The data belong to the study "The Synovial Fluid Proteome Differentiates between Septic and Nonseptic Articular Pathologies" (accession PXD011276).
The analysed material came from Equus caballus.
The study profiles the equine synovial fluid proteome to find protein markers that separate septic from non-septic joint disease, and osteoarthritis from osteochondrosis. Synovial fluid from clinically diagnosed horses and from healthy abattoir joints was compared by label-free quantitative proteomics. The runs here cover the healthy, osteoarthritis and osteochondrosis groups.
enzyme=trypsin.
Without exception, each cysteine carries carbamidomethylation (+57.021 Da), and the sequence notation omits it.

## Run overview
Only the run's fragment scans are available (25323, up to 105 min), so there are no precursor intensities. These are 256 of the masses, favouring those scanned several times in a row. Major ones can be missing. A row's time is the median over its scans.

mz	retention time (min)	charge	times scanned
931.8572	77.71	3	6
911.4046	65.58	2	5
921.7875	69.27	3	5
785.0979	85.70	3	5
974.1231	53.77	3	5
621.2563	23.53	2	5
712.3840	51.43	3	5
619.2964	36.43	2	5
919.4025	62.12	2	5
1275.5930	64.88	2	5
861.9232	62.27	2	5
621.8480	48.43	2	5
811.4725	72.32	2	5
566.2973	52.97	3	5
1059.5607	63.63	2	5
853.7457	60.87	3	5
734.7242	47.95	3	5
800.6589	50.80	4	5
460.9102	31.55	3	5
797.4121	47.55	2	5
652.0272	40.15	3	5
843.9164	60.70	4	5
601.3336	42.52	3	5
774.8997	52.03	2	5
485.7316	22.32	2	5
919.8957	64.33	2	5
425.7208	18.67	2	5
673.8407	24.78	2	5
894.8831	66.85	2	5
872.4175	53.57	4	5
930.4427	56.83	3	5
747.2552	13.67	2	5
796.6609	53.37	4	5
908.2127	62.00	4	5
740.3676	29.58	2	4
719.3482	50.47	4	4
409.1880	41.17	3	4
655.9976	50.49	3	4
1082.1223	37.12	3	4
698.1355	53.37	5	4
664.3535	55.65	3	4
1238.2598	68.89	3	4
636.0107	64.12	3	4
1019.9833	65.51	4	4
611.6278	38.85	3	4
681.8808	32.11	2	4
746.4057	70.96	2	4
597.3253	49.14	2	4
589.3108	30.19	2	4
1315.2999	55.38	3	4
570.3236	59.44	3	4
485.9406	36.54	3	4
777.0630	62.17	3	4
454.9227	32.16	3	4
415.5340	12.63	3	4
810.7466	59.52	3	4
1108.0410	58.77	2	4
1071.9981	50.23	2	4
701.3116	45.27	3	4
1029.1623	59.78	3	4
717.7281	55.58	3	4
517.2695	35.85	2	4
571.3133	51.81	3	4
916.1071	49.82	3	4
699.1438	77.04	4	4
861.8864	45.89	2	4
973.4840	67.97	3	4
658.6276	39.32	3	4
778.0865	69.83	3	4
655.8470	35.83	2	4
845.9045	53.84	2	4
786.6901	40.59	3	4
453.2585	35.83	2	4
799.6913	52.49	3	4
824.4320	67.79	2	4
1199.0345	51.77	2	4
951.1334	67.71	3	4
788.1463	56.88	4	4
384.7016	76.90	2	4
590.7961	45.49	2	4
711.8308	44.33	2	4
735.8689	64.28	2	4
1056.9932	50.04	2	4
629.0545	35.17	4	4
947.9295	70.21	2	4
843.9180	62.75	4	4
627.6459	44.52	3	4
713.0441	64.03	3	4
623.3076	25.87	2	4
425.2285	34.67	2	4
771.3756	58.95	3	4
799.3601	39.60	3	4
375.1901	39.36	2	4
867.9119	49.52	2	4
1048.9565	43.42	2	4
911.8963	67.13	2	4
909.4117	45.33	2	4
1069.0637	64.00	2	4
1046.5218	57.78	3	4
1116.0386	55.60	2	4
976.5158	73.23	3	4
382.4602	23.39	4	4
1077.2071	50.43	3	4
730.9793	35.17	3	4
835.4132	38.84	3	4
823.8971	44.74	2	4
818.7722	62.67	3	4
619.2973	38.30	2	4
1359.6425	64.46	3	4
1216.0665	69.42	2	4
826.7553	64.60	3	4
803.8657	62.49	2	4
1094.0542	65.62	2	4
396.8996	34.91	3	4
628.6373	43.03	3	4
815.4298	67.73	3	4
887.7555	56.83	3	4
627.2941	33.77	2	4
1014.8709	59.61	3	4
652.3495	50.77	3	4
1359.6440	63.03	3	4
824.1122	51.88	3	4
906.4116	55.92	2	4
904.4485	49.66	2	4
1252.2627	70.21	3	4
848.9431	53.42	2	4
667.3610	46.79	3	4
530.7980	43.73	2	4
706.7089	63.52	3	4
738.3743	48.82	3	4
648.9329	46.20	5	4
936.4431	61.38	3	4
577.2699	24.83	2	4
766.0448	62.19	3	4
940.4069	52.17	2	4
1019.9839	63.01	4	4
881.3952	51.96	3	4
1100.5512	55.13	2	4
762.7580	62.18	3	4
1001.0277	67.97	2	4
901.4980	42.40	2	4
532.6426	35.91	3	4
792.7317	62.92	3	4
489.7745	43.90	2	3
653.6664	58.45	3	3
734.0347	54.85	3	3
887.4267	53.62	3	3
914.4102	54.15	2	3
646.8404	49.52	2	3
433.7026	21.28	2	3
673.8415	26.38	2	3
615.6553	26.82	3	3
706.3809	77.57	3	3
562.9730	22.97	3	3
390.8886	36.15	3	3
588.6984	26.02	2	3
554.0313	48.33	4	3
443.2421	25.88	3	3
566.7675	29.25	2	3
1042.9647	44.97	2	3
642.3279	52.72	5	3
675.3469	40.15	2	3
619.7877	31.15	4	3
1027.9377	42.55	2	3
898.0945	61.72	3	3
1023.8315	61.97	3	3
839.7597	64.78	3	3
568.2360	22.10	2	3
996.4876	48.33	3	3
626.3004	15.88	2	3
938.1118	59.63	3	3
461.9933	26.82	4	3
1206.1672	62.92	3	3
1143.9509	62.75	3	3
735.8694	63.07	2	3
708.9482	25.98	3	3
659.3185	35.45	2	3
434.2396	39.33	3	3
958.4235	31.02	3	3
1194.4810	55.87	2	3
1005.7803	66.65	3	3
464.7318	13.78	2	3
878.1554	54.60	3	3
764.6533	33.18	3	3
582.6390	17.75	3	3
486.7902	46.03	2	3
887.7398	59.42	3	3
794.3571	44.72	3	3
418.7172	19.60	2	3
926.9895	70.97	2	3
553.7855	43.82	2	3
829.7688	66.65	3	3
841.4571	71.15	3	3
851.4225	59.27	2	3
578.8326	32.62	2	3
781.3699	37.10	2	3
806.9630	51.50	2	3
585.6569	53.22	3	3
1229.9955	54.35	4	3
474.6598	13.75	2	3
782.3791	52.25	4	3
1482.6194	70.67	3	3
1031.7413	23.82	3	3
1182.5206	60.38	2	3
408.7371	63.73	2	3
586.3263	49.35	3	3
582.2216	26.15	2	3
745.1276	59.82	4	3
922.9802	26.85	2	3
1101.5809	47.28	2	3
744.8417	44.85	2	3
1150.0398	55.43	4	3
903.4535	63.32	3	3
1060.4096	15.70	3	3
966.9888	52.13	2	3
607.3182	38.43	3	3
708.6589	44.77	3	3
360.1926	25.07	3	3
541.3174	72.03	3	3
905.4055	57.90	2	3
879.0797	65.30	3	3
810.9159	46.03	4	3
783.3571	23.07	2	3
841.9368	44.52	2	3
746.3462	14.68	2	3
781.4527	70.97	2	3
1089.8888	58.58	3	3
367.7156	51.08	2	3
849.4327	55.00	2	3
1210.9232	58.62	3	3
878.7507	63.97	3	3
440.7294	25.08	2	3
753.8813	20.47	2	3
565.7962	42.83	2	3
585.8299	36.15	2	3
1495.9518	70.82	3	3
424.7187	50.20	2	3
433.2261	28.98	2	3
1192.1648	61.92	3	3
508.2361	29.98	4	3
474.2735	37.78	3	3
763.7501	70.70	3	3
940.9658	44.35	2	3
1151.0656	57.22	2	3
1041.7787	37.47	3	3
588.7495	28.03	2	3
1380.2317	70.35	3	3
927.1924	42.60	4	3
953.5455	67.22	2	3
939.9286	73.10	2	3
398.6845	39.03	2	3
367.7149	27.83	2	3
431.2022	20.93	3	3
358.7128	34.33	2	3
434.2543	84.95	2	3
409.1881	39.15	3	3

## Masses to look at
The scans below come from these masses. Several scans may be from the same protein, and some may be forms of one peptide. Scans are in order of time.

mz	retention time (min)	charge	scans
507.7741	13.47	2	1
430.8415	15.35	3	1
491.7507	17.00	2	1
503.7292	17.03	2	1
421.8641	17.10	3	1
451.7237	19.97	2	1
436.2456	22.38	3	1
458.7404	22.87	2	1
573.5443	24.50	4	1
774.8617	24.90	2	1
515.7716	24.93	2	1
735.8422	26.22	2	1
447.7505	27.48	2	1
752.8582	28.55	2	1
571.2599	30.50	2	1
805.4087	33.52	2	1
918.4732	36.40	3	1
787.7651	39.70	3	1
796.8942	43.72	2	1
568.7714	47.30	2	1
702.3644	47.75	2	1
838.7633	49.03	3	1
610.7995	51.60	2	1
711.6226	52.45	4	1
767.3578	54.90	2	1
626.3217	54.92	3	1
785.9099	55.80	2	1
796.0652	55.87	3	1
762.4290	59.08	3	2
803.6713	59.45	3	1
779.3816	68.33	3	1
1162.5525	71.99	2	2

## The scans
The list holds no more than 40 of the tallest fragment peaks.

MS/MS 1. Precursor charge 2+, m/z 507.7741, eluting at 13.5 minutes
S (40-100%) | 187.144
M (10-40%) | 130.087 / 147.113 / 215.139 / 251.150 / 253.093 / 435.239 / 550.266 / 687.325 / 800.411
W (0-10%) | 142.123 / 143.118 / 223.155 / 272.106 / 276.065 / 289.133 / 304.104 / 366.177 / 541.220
Best candidate: TLLHDCKK, probability 99%
What each peak is:
130.087,y1-NH3
147.113,y1
187.144,a2
215.139,b2
223.155,int LH-CO
251.150,int LH
253.093,int HD
276.065,int DC
289.133,int CK
366.177,int LHD
435.239,y3
541.220,int HDCK
550.266,y4
687.325,y5
800.411,y6

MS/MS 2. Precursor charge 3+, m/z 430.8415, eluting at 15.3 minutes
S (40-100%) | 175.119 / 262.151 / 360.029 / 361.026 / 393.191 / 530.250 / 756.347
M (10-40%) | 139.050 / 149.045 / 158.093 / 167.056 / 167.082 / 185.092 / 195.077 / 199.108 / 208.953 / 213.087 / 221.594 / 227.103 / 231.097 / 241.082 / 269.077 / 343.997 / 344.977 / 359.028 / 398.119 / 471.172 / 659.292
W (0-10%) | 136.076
Best candidate: M(ox)EEEPEHMSR, probability 99%
What each peak is:
158.093,y1-NH3
175.119,y1
213.087,b2-CH4SO
262.151,y2
393.191,y3
471.172,b4-CH4SO
530.250,y4
659.292,y5
756.347,y6

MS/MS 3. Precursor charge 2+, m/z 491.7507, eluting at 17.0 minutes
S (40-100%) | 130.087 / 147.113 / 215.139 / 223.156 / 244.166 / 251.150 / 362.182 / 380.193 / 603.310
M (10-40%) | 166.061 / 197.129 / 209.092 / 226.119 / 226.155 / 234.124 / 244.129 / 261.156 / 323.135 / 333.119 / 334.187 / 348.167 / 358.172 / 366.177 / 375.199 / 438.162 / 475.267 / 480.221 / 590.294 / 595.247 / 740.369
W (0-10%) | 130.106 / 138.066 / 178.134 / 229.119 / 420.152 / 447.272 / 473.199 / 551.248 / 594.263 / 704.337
Best candidate: ELHLDNNK, probability 99%
What each peak is:
130.087,y1-NH3
147.113,y1
215.139,a2
223.156,int LH-CO
229.119,int LD
244.129,y2-NH3
251.150,int LH
261.156,y2
358.172,y3-NH3
362.182,b3-H2O
366.177,int HLD
375.199,y3
380.193,b3
473.199,y4-NH3
475.267,b4-H2O
480.221,int HLDN
590.294,b5-H2O
603.310,y5
704.337,b6-H2O
740.369,y6

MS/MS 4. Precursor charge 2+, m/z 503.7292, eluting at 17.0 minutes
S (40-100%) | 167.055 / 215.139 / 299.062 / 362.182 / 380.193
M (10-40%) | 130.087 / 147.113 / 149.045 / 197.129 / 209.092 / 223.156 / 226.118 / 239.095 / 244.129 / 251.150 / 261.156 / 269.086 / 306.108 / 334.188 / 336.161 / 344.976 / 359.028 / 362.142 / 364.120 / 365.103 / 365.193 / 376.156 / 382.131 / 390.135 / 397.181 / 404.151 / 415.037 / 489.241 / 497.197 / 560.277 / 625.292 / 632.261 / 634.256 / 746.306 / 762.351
Compared with scan 3, this peptide measures about 23.96 Da heavier. Shared peaks include scan 3's b3, y1 and y2.
Best candidate: ELHLDNNK, carrying an aluminium ion in place of three protons (+23.958 Da) at an undetermined site, probability 90%
What each peak is:
130.087,y1-NH3
147.113,y1
215.139,a2
244.129,y2-NH3
261.156,y2
362.182,b3-H2O
380.193,b3
390.135,int HLD(al)
632.261,b5
746.306,b6

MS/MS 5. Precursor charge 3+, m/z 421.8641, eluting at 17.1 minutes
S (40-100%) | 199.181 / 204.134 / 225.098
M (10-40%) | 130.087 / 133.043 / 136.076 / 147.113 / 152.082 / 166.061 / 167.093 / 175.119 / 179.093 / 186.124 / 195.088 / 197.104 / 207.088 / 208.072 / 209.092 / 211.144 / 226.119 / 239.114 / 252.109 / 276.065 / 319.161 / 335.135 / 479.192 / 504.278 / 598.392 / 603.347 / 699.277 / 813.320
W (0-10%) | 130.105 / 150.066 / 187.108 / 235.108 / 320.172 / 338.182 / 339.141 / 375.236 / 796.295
Best candidate: LISHNGYCDGK, probability 99%
What each peak is:
130.087,y1-NH3
133.043,Imm-C(cam)
136.076,Imm-Y
147.113,y1
186.124,y2-H2O
187.108,y2-NH3
197.104,int SH-CO
199.181,a2
204.134,y2
207.088,int SH-H2O
225.098,int SH
252.109,int HN
276.065,int CD
319.161,y3
320.172,int ISH-H2O
335.135,int NGY
338.182,int ISH
339.141,int SHN
479.192,y4
699.277,y6
796.295,y7-NH3
813.320,y7

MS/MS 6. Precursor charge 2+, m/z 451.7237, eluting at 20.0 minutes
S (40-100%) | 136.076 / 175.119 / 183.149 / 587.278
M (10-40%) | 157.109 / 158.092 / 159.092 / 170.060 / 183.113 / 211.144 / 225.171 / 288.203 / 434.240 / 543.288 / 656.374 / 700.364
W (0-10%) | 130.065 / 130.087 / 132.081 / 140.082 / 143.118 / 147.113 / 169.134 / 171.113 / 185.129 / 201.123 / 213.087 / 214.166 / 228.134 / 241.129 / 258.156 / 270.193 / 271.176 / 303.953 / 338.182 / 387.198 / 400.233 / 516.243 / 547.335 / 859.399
Best candidate: RTEEPDR, probability 90%
What each peak is:
157.109,y1-H2O
158.092,y1-NH3
175.119,y1
241.129,b2-NH3
258.156,b2
387.198,b3
516.243,b4

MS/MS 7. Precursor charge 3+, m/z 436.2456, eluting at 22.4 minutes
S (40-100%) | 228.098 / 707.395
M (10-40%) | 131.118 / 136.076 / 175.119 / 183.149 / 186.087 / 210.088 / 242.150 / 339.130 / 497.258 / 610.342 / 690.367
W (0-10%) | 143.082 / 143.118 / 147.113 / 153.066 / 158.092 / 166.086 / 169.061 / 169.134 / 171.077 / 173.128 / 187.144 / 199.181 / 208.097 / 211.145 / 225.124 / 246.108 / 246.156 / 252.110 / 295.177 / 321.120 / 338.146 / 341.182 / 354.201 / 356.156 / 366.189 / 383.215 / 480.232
Best candidate: IQGSTIPINHAR, probability 99%
What each peak is:
158.092,y1-NH3
175.119,y1
183.149,int IP-CO
186.087,int QG
211.145,int IP
225.124,b2-NH3
228.098,int GST-H2O
242.150,b2
246.108,int GST
246.156,y2
252.110,int NH
354.201,y6²⁺
366.189,y3-NH3
383.215,y3
480.232,y4-NH3
497.258,y4
610.342,y5
690.367,y6-NH3
707.395,y6

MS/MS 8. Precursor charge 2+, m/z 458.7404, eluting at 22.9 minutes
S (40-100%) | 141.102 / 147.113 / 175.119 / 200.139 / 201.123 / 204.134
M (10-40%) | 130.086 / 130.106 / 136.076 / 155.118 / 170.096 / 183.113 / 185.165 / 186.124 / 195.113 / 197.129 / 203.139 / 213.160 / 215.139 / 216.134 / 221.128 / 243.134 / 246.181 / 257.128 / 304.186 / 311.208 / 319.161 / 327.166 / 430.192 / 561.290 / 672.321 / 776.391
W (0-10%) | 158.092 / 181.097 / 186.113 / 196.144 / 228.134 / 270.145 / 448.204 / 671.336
Best candidate: NIQLEDGK, probability 85% or NLQLEDGK, probability 15%
What each peak is, assuming the first:
130.086,y1-NH3
147.113,y1
186.124,y2-H2O
200.139,a2
204.134,y2
228.134,b2
319.161,y3
430.192,y4-H2O
448.204,y4
561.290,y5
671.336,y6-H2O
672.321,y6-NH3

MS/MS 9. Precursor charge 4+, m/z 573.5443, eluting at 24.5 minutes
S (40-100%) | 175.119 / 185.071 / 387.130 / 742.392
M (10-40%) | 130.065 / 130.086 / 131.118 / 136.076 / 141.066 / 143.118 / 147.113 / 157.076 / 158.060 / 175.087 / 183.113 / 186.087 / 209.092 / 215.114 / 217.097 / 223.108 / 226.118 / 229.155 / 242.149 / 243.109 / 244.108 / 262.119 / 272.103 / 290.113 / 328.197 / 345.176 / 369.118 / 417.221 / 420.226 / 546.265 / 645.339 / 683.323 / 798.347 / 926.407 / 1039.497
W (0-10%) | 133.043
Best candidate: GGAGIQQNKPSTLLQDHENQR, probability 90%
What each peak is:
175.119,y1
186.087,b3
215.114,a4
242.149,int AGI
243.109,b4
417.221,y3
546.265,y4
683.323,y5
798.347,y6
926.407,y7
1039.497,y8

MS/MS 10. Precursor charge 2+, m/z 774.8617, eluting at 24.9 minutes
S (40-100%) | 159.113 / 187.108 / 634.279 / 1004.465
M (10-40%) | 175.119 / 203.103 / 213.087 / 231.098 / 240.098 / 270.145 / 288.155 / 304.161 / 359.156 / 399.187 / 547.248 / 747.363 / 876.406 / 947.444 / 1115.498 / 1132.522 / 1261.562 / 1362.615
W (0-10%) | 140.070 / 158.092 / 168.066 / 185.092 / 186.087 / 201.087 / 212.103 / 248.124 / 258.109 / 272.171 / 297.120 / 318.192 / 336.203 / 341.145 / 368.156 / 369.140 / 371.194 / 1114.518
Best candidate: SVTEQGAELSNEER, probability 99%
What each peak is:
158.092,y1-NH3
159.113,a2
175.119,y1
186.087,int QG
187.108,b2
201.087,int AE
203.103,int TE-CO
213.087,int TE-H2O
231.098,int TE
240.098,int EQ-H2O
258.109,int EQ
270.145,b3-H2O
288.155,b3
304.161,y2
341.145,int TEQ-H2O
359.156,int TEQ
371.194,int GAEL
399.187,b4-H2O
547.248,y4
634.279,y5
747.363,y6
876.406,y7
947.444,y8
1004.465,y9
1114.518,y10-H2O
1115.498,y10-NH3
1132.522,y10
1261.562,y11
1362.615,y12

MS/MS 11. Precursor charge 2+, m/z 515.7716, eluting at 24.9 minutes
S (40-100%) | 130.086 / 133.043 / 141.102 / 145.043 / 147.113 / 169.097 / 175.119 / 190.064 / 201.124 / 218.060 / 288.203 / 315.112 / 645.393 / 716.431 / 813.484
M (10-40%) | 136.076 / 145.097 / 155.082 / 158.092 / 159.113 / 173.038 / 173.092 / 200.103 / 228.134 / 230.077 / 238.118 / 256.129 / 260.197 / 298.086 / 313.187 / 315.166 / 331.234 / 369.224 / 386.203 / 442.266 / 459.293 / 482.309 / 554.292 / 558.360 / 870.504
Best candidate: CGPASVQALK, probability 99%
What each peak is:
130.086,y1-NH3
133.043,a1
141.102,int PA-CO
147.113,y1
155.082,int GP
169.097,int PA
190.064,a2
200.103,int QA
218.060,b2
228.134,int VQ
238.118,int PAS-H2O
256.129,int PAS
260.197,y2
313.187,int QAL
315.112,b3
315.166,int SVQ
331.234,y3
386.203,int ASVQ
442.266,y4-NH3
459.293,y4
554.292,int PASVQA
558.360,y5
645.393,y6
716.431,y7
813.484,y8
870.504,y9

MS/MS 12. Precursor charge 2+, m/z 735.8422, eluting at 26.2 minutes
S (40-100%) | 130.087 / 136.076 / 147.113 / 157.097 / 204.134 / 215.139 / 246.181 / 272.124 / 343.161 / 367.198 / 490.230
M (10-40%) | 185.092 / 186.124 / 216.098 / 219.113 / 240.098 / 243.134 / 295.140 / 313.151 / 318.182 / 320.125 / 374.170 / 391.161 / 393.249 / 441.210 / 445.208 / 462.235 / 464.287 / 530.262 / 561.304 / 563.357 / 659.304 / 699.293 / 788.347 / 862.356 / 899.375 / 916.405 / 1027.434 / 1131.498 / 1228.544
Best candidate: LEPSQQEEYYGK, probability 99%
What each peak is:
130.087,y1-NH3
136.076,Imm-Y
147.113,y1
157.097,int PS-CO
185.092,int PS
186.124,y2-H2O
204.134,y2
215.139,a2
216.098,int SQ
243.134,b2
295.140,int PSQ-H2O
313.151,int PSQ
367.198,y3
441.210,int PSQQ
530.262,y4
659.304,y5
699.293,int PSQQEE
788.347,y6
899.375,y7-NH3
916.405,y7
1027.434,y8-NH3
1131.498,y9
1228.544,y10

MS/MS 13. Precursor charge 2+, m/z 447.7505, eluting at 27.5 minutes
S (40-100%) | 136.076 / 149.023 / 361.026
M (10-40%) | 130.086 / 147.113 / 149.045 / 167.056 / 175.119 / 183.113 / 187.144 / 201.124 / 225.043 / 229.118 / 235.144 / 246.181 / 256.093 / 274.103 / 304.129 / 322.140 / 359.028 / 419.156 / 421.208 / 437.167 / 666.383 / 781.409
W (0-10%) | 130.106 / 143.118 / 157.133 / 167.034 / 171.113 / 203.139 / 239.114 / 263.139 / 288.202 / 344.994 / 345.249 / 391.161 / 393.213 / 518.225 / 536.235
Best candidate: LDGTYVVK, probability 98%
What each peak is:
130.086,y1-NH3
136.076,Imm-Y
147.113,y1
201.124,a2
229.118,b2
246.181,y2
256.093,int DGT-H2O
274.103,int DGT
304.129,int GTY-H2O
322.140,int GTY
345.249,y3
421.208,int GTYV
437.167,int DGTY
666.383,y6
781.409,y7

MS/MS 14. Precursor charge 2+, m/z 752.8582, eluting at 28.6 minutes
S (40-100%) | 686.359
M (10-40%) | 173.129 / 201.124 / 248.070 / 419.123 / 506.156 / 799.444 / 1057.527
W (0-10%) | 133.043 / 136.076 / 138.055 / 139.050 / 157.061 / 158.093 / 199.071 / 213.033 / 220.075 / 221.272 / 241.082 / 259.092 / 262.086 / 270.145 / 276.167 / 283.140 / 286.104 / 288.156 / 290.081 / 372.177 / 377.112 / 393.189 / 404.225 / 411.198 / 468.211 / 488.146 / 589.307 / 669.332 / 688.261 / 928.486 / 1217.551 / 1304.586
Best candidate: SISCEEIPGQQTR, probability 99%
What each peak is:
133.043,Imm-C(cam)
158.093,y1-NH3
173.129,a2
201.124,b2
220.075,int SC-CO
241.082,int EE-H2O
248.070,int SC
259.092,int EE
262.086,int CE-CO
270.145,b3-H2O
276.167,y2
283.140,int PGQ
288.156,b3
290.081,int CE
372.177,int EEI
377.112,int SCE
404.225,y3
411.198,int PGQQ
419.123,int CEE
506.156,int SCEE
589.307,y5
669.332,y6-NH3
686.359,y6
688.261,b6-H2O
799.444,y7
928.486,y8
1057.527,y9
1217.551,y10
1304.586,y11

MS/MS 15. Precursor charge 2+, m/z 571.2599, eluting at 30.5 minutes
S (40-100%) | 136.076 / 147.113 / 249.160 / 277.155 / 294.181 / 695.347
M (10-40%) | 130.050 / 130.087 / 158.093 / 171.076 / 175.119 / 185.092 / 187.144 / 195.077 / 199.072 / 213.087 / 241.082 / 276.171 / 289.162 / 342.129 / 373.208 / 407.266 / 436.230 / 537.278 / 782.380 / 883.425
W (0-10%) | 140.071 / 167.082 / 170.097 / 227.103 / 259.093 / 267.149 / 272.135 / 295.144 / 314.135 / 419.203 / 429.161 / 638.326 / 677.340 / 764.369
Best candidate: (ac)-SETSGTTFGGR, probability 99%
What each peak is:
130.050,b1
158.093,y1-NH3
175.119,y1
241.082,b2-H2O
259.093,b2
272.135,y3-NH3
289.162,y3
342.129,b3-H2O
419.203,y4-NH3
429.161,b4-H2O
436.230,y4
537.278,y5
638.326,y6
677.340,y7-H2O
695.347,y7
764.369,y8-H2O
782.380,y8
883.425,y9

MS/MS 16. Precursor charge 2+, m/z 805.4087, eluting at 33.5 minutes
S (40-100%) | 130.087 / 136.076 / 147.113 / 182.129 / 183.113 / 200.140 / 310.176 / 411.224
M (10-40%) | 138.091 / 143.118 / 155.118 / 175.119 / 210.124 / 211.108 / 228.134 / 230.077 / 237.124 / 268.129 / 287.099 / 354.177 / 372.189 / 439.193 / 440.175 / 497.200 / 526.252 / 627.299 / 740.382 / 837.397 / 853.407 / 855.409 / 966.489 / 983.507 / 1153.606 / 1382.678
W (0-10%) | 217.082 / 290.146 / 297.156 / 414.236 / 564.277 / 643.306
Best candidate: QVGGDGIKDITDTYK, probability 99%
What each peak is:
130.087,y1-NH3
136.076,Imm-Y
147.113,y1
200.140,a2
210.124,b2-H2O
211.108,b2-NH3
217.082,int TD
228.134,b2
230.077,int GGD
268.129,b3-NH3
287.099,int GGDG
310.176,y2
411.224,y3
414.236,int DGIK
439.193,b5-H2O
440.175,b5-NH3
497.200,b6-NH3
526.252,y4
740.382,y6
837.397,y7-H2O
853.407,b9-NH3
855.409,y7
966.489,b10-NH3
983.507,b10
1153.606,y10
1382.678,y13

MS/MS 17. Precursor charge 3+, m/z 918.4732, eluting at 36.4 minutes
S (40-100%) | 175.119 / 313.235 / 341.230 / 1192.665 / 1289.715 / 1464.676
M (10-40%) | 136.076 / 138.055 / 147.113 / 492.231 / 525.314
Best candidate: RAIPPNNSNAAENDPPTVELQGPVPR, probability 60%
What each peak is:
175.119,y1
313.235,a3
341.230,b3
525.314,y5
1192.665,y11
1289.715,y12
1464.676,b14

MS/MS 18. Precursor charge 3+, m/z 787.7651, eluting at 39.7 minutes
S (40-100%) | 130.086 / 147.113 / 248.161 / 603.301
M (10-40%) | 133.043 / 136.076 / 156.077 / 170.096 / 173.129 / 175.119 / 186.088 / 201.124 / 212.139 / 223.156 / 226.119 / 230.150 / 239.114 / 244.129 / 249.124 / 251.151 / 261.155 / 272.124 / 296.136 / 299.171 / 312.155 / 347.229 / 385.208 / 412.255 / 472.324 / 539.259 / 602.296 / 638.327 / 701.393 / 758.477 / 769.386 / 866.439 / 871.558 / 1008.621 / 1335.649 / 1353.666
Best candidate: KDGTHVVETVDATHIGQLIVTK, probability 90%
What each peak is:
130.086,y1-NH3
147.113,y1
173.129,int TV-CO
186.088,int GQ
201.124,int TV
223.156,int HI-CO
226.119,b2-H2O
230.150,y2-H2O
239.114,int TH
244.129,b2
248.161,y2
251.151,int HI
296.136,int GTH
299.171,int IGQ
347.229,y3
412.255,int IGQL
539.259,b5
638.327,b6
758.477,y7
866.439,b8
871.558,y8
1008.621,y9
1335.649,b13-H2O
1353.666,b13

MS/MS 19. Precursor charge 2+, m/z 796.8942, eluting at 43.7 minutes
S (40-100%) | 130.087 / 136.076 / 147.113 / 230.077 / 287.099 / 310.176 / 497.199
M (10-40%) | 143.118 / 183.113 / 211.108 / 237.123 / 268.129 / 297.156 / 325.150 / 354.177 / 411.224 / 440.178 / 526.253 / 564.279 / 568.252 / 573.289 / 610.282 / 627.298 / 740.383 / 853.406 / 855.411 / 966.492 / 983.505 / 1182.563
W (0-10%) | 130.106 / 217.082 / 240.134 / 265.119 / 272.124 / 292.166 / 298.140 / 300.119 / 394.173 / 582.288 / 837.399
Against scan 16, this peptide measures about 17.03 Da lighter. Recurring here: scan 16's y1, y2, y3, y4, y6 and y7. Shifted by that mass: that scan's b2 to 211.108, b10 to 966.492.
Best candidate: (pyro)-QVGGDGIKDITDTYK, probability 99%
What each peak is:
130.087,y1-NH3
136.076,Imm-Y
147.113,y1
183.113,a2
211.108,b2
217.082,int TD
230.077,int GGD
237.123,int TY-CO
240.134,a3
265.119,int TY
268.129,b3
287.099,int GGDG
292.166,y2-H2O
297.156,a4
310.176,y2
325.150,b4
411.224,y3
440.178,b5
497.199,b6
526.253,y4
582.288,a7
610.282,b7
627.298,y5
740.383,y6
837.399,y7-H2O
853.406,b9
855.411,y7
966.492,b10
983.505,y8
1182.563,b12

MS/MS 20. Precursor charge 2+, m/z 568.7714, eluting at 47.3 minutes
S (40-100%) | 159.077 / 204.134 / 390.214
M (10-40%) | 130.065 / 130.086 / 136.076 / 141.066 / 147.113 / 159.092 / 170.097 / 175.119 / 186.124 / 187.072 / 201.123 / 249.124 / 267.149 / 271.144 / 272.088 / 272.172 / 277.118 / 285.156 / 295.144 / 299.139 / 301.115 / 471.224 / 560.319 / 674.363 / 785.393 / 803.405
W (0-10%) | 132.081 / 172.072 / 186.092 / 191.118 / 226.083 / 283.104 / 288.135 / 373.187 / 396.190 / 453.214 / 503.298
Best candidate: DAFENGLWGK, probability 99%
What each peak is:
130.086,y1-NH3
147.113,y1
159.077,a2
159.092,Imm-W
172.072,int NG
186.124,y2-H2O
187.072,b2
204.134,y2
249.124,int FE-CO
277.118,int FE
283.104,int ENG-H2O
285.156,int NGL
301.115,int ENG
373.187,y3-NH3
390.214,y3
503.298,y4
560.319,y5
674.363,y6
785.393,y7-H2O
803.405,y7

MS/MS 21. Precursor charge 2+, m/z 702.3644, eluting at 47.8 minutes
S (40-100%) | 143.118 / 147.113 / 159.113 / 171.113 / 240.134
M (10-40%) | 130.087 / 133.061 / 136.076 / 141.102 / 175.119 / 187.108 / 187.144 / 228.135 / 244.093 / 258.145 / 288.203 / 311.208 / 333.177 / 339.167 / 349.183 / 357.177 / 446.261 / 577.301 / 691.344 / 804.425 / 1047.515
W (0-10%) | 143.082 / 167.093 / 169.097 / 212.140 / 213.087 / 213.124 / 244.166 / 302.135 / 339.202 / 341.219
Best candidate: GLSVDQLNMLGEK, probability 99%
What each peak is:
130.087,y1-NH3
143.118,a2
147.113,y1
159.113,int SV-CO
169.097,int SV-H2O
171.113,b2
187.108,int SV
228.135,int LN
240.134,b3-H2O
244.093,int DQ
258.145,b3
302.135,int SVD
333.177,y3
339.202,b4-H2O
357.177,int DQL
446.261,y4
577.301,y5
691.344,y6
804.425,y7
1047.515,y9

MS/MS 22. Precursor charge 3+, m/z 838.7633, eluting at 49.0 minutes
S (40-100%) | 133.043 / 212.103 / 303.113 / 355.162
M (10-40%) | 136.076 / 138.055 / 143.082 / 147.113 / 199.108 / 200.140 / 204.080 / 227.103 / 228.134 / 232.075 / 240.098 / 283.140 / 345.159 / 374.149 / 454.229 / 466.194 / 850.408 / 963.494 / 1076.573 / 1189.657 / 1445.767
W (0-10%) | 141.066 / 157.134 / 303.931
Best candidate: AACALEPEQVQQLLLSCQEAKK, probability 90%
What each peak is:
133.043,Imm-C(cam)
143.082,b2
147.113,y1
303.113,b3
345.159,int CAL
355.162,int PEQ
374.149,b4
454.229,int PEQV
850.408,y7
963.494,y8
1076.573,y9
1189.657,y10
1445.767,y12

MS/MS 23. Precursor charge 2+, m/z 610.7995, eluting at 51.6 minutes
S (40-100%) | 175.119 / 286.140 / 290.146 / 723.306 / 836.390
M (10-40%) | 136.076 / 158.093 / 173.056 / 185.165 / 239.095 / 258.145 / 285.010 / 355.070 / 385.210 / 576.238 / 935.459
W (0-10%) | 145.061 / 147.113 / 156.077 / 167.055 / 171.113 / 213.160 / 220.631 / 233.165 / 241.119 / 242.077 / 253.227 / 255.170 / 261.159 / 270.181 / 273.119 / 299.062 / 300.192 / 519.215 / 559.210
Best candidate: DGLVLFGNDDR, probability 99%
What each peak is:
145.061,a2
158.093,y1-NH3
171.113,int GL
173.056,b2
175.119,y1
185.165,int LV-CO
213.160,int LV
233.165,int LF-CO
258.145,a3
261.159,int LF
270.181,int GLV
273.119,y2-NH3
286.140,b3
290.146,y2
385.210,b4
519.215,y4
559.210,y5-NH3
576.238,y5
723.306,y6
836.390,y7
935.459,y8

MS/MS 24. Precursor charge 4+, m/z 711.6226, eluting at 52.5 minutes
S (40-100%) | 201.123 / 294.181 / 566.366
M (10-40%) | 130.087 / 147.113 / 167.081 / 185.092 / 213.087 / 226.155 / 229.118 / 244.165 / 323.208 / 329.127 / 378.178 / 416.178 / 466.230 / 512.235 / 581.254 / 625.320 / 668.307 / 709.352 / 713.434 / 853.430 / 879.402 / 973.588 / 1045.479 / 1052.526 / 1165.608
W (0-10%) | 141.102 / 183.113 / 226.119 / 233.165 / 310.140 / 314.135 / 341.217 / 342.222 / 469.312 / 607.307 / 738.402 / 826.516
Best candidate: DLPPDTTLLDLQNNKITEIKDGDFK, probability 90%
What each peak is:
130.087,y1-NH3
147.113,y1
185.092,int PD-CO
201.123,a2
213.087,int PD
229.118,b2
294.181,y2
310.140,int PPD
314.135,int PDT
416.178,int KDGD
466.230,y4
512.235,int PPDTT
581.254,y5
625.320,int PPDTTL
709.352,y6
853.430,b8
1052.526,y9
1165.608,y10
Probably co-isolated: CPAPELPGGPSVFIFPPKPK [z=3] - y2 244.165, b3 329.127, y4 469.312, y5 566.366, b6 668.307, y6 713.434, y7 826.516, b9 879.402, y8 973.588

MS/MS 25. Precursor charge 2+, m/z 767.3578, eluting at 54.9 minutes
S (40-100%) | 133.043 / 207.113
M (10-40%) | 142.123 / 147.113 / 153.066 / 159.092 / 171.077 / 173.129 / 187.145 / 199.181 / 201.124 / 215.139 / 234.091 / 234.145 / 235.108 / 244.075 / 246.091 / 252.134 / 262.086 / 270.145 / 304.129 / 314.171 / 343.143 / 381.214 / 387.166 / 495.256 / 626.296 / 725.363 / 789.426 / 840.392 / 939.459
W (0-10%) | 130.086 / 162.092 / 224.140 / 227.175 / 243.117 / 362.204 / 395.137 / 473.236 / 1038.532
Best candidate: SFCTVVDVMNFSK, probability 99%
What each peak is:
130.086,y1-NH3
133.043,Imm-C(cam)
147.113,y1
173.129,int TV-CO
201.124,int TV
207.113,a2
234.091,int CT-CO
234.145,y2
235.108,b2
244.075,int CT-H2O
246.091,int MN
262.086,int CT
314.171,int VVD
381.214,y3
395.137,b3
495.256,y4
626.296,y5
725.363,y6
840.392,y7
939.459,y8
1038.532,y9

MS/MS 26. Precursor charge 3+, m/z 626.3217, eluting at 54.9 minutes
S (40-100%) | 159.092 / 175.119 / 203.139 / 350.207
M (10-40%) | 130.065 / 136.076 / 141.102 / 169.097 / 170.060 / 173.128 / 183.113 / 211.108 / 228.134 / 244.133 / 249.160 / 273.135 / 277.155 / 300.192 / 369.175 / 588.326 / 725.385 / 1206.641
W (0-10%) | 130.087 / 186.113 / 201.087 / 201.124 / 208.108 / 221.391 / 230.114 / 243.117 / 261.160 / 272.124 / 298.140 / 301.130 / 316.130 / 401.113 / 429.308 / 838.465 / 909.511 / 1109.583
Best candidate: INWEQPAEAIHNWIR, probability 99%
What each peak is:
159.092,Imm-W
175.119,y1
211.108,b2-NH3
228.134,b2
272.124,int AEA
298.140,int PAE
369.175,int PAEA
588.326,y4
725.385,y5
838.465,y6
909.511,y7
1109.583,y9
1206.641,y10

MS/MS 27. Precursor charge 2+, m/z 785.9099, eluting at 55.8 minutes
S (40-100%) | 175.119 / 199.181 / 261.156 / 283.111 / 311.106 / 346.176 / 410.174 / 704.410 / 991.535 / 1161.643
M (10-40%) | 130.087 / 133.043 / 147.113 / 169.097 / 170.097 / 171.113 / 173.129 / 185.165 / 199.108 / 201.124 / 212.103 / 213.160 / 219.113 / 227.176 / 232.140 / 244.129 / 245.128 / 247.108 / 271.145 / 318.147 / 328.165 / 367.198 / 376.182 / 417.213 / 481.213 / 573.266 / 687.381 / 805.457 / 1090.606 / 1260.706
Best candidate: M(ox)YVAVWTPYGVIR, probability 99%
What each peak is:
171.113,int VA
175.119,y1
185.165,int VI-CO
199.108,int TP
213.160,int VI
247.108,b2-CH4SO
283.111,a2
311.106,b2
318.147,int PYG
346.176,b3-CH4SO
410.174,b3
417.213,b4-CH4SO
481.213,b4
687.381,y6-NH3
704.410,y6
805.457,y7
991.535,y8
1090.606,y9
1161.643,y10
1260.706,y11

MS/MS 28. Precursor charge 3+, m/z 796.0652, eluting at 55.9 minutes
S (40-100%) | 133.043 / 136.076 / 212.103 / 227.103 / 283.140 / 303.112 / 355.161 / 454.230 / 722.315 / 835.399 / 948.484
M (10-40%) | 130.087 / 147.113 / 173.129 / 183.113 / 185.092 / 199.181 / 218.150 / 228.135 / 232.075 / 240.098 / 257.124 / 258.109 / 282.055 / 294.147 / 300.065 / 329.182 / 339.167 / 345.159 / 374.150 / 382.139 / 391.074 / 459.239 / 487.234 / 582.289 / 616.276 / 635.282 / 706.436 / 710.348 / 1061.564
Compared with scan 22, this peptide measures about 128.09 Da lighter. The peaks in common include that scan's b3, b4 and y1. Shifted by that mass: scan 22's y7 to 722.315 (y6 here), y8 to 835.399 (y7 here), y9 to 948.484 (y8 here), y10 to 1061.564 (y9 here).
Best candidate: AACALEPEQVQQLLLSCQEAK, probability 98%
What each peak is:
130.087,y1-NH3
133.043,Imm-C(cam)
147.113,y1
218.150,y2
303.112,b3
329.182,y3-H2O
345.159,int CAL
355.161,int PEQ
374.150,b4
454.230,int PEQV
459.239,a5
487.234,b5
582.289,int PEQVQ
616.276,b6
635.282,y5
710.348,int PEQVQQ
722.315,y6
835.399,y7
948.484,y8
1061.564,y9

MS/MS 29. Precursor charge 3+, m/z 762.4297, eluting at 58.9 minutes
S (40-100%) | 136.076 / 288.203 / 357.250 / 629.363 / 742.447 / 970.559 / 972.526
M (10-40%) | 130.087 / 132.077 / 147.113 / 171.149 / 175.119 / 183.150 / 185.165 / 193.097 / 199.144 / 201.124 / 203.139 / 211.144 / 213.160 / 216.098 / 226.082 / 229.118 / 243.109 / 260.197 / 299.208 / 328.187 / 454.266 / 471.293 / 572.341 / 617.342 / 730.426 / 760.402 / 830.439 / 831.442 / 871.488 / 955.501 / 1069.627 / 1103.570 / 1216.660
Best candidate: KAVFNGLNQMIVVELGTNPLK, probability 99%
What each peak is:
130.087,y1-NH3
147.113,y1
171.149,int VV-CO
183.150,int PL-CO
185.165,int IV-CO
199.144,int VV
201.124,int VE-CO
211.144,int PL
213.160,int IV
216.098,int TN
229.118,int VE
243.109,int NQ
260.197,y2
299.208,b3
328.187,int VVE
357.250,y3
454.266,y4-NH3
471.293,y4
572.341,y5
617.342,b6
629.363,y6
730.426,b7
742.447,y7
871.488,y8
955.501,b9-NH3
970.559,y9
972.526,b9
1069.627,y10
1103.570,b10
1216.660,b11

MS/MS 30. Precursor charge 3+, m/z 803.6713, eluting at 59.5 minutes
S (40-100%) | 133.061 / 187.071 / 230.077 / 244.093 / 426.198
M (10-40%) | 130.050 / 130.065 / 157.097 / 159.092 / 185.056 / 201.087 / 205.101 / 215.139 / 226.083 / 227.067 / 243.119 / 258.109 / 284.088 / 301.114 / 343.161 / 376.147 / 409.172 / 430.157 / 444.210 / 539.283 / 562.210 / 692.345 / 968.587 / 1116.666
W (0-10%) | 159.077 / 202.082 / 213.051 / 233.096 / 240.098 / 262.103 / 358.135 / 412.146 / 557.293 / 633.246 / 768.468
Best candidate: DNLTLWTSDTQGDEAEAGEGGEN, probability 90%
What each peak is:
133.061,y1
159.077,int GE-CO
159.092,Imm-W
187.071,int GE
201.087,int EA
202.082,a2
213.051,b2-NH3
215.139,int LT
230.077,b2
240.098,int EAG-H2O
244.093,y2-H2O
258.109,int EAG
262.103,y2
301.114,y3-H2O
343.161,b3
358.135,y4-H2O
376.147,y4
426.198,b4-H2O
430.157,int QGDE
444.210,b4
539.283,b5-H2O
557.293,b5
562.210,y6
633.246,y7

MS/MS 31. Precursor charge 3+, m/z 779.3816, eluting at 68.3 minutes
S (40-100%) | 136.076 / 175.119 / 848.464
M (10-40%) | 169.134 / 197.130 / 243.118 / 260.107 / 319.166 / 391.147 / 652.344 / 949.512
Best candidate: VCMVYDLYETLTPVATAYAR, probability 90%
What each peak is:
136.076,Imm-Y
169.134,int PV-CO
175.119,y1
197.130,int PV
260.107,b2
391.147,b3
652.344,y6
848.464,y8
949.512,y9

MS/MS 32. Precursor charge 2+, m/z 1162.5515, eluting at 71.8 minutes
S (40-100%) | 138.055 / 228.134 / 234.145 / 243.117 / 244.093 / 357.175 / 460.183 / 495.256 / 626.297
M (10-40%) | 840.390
Relative to scan 25, the neutral mass is about 790.39 Da heavier. The peaks in common include scan 25's y2, y4, y5 and y7.
Best candidate: INEFSISSFCTVVDVMNFSK, probability 90%
What each peak is:
228.134,b2
234.145,y2
244.093,int NE
357.175,b3
460.183,int DVMN
495.256,y4
626.297,y5
840.390,y7

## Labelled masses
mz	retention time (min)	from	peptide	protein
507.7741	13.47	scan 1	TLLHDCKK	CNDP2
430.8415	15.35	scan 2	M(ox)EEEPEHMSR	CGREF1
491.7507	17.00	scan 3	ELHLDNNK	DCN (or a close relative)
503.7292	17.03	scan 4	ELHLDNNK plus an aluminium ion in place of three protons (+23.958 Da), site not determined	DCN (or a close relative)
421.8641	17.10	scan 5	LISHNGYCDGK	RBP4
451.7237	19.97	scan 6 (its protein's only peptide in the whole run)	RTEEPDR	LUC7L3 (rests on one peptide)
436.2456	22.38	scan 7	IQGSTIPINHAR	ALDH1L1
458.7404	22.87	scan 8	NIQLEDGK	ALDH1L1
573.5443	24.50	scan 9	GGAGIQQNKPSTLLQDHENQR	WAS
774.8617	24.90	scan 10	SVTEQGAELSNEER	YWHAZ
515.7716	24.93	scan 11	CGPASVQALK	F13A1
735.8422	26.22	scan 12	LEPSQQEEYYGK	LCAT
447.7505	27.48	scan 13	LDGTYVVK	Cytidine deaminase (A0A9L0TJZ7)
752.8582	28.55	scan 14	SISCEEIPGQQTR	CFP
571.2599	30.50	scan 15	(ac)-SETSGTTFGGR	F13A1
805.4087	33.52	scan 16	QVGGDGIKDITDTYK	F13A1
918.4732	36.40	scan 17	RAIPPNNSNAAENDPPTVELQGPVPR (uncertain)	F13A1, if the peptide is right
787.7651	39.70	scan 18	KDGTHVVETVDATHIGQLIVTK	F13A1
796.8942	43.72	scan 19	(pyro)-QVGGDGIKDITDTYK	F13A1
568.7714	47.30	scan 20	DAFENGLWGK	ALDH1L1
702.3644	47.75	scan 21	GLSVDQLNMLGEK	STAT1
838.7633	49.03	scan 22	AACALEPEQVQQLLLSCQEAKK	Cytidine deaminase (A0A9L0TJZ7)
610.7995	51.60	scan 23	DGLVLFGNDDR	ALDH1L1
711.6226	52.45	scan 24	DLPPDTTLLDLQNNKITEIKDGDFK	DCN
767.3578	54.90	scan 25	SFCTVVDVMNFSK	FMOD
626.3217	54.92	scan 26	INWEQPAEAIHNWIR	ALDH1L1
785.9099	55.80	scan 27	M(ox)YVAVWTPYGVIR	F13A1
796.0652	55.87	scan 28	AACALEPEQVQQLLLSCQEAK	Cytidine deaminase (A0A9L0TJZ7)
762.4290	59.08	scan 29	KAVFNGLNQMIVVELGTNPLK	DCN
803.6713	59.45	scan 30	DNLTLWTSDTQGDEAEAGEGGEN	YWHAZ
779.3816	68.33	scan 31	VCMVYDLYETLTPVATAYAR	ATIC
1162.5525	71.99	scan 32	INEFSISSFCTVVDVMNFSK	FMOD

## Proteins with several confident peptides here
- Scans 3, 4, 24 and 29: 3 peptides of Decorin (DCN, O46542). These scans cover residues 79-103, 168-188 and 274-281 of its 360 residues. 1 of the peptides could also come from a close relative.
- Scans 7, 8, 20, 23 and 26: 5 peptides of 10-formyltetrahydrofolate dehydrogenase (ALDH1L1, H9H007). These scans cover residues 211-225, 275-285, 303-310, 482-491 and 552-563 of its 914 residues.
- Scans 10 and 30: 2 peptides of Tyrosine 3-monooxygenase/tryptophan 5-monooxygenase activation protein zeta (YWHAZ, A0A9L0SRR1). These scans cover residues 39-52 and 234-256 of its 256 residues.
- Scans 11, 15, 16, 18, 19 and 27: 5 peptides of Coagulation factor XIII A chain (F13A1, F6UZI2). These scans cover residues 2-12, 160-172, 410-419 and 447-483 of its 732 residues. Scan 17 may belong here too.
- Scans 13, 22 and 28: 3 peptides of Cytidine deaminase (A0A9L0TJZ7). These scans cover residues 6-27 and 120-127 of its 146 residues.
- Scans 25 and 32: 2 peptides of Fibromodulin (FMOD, A2Q126). These scans cover residues 325-344 of its 376 residues.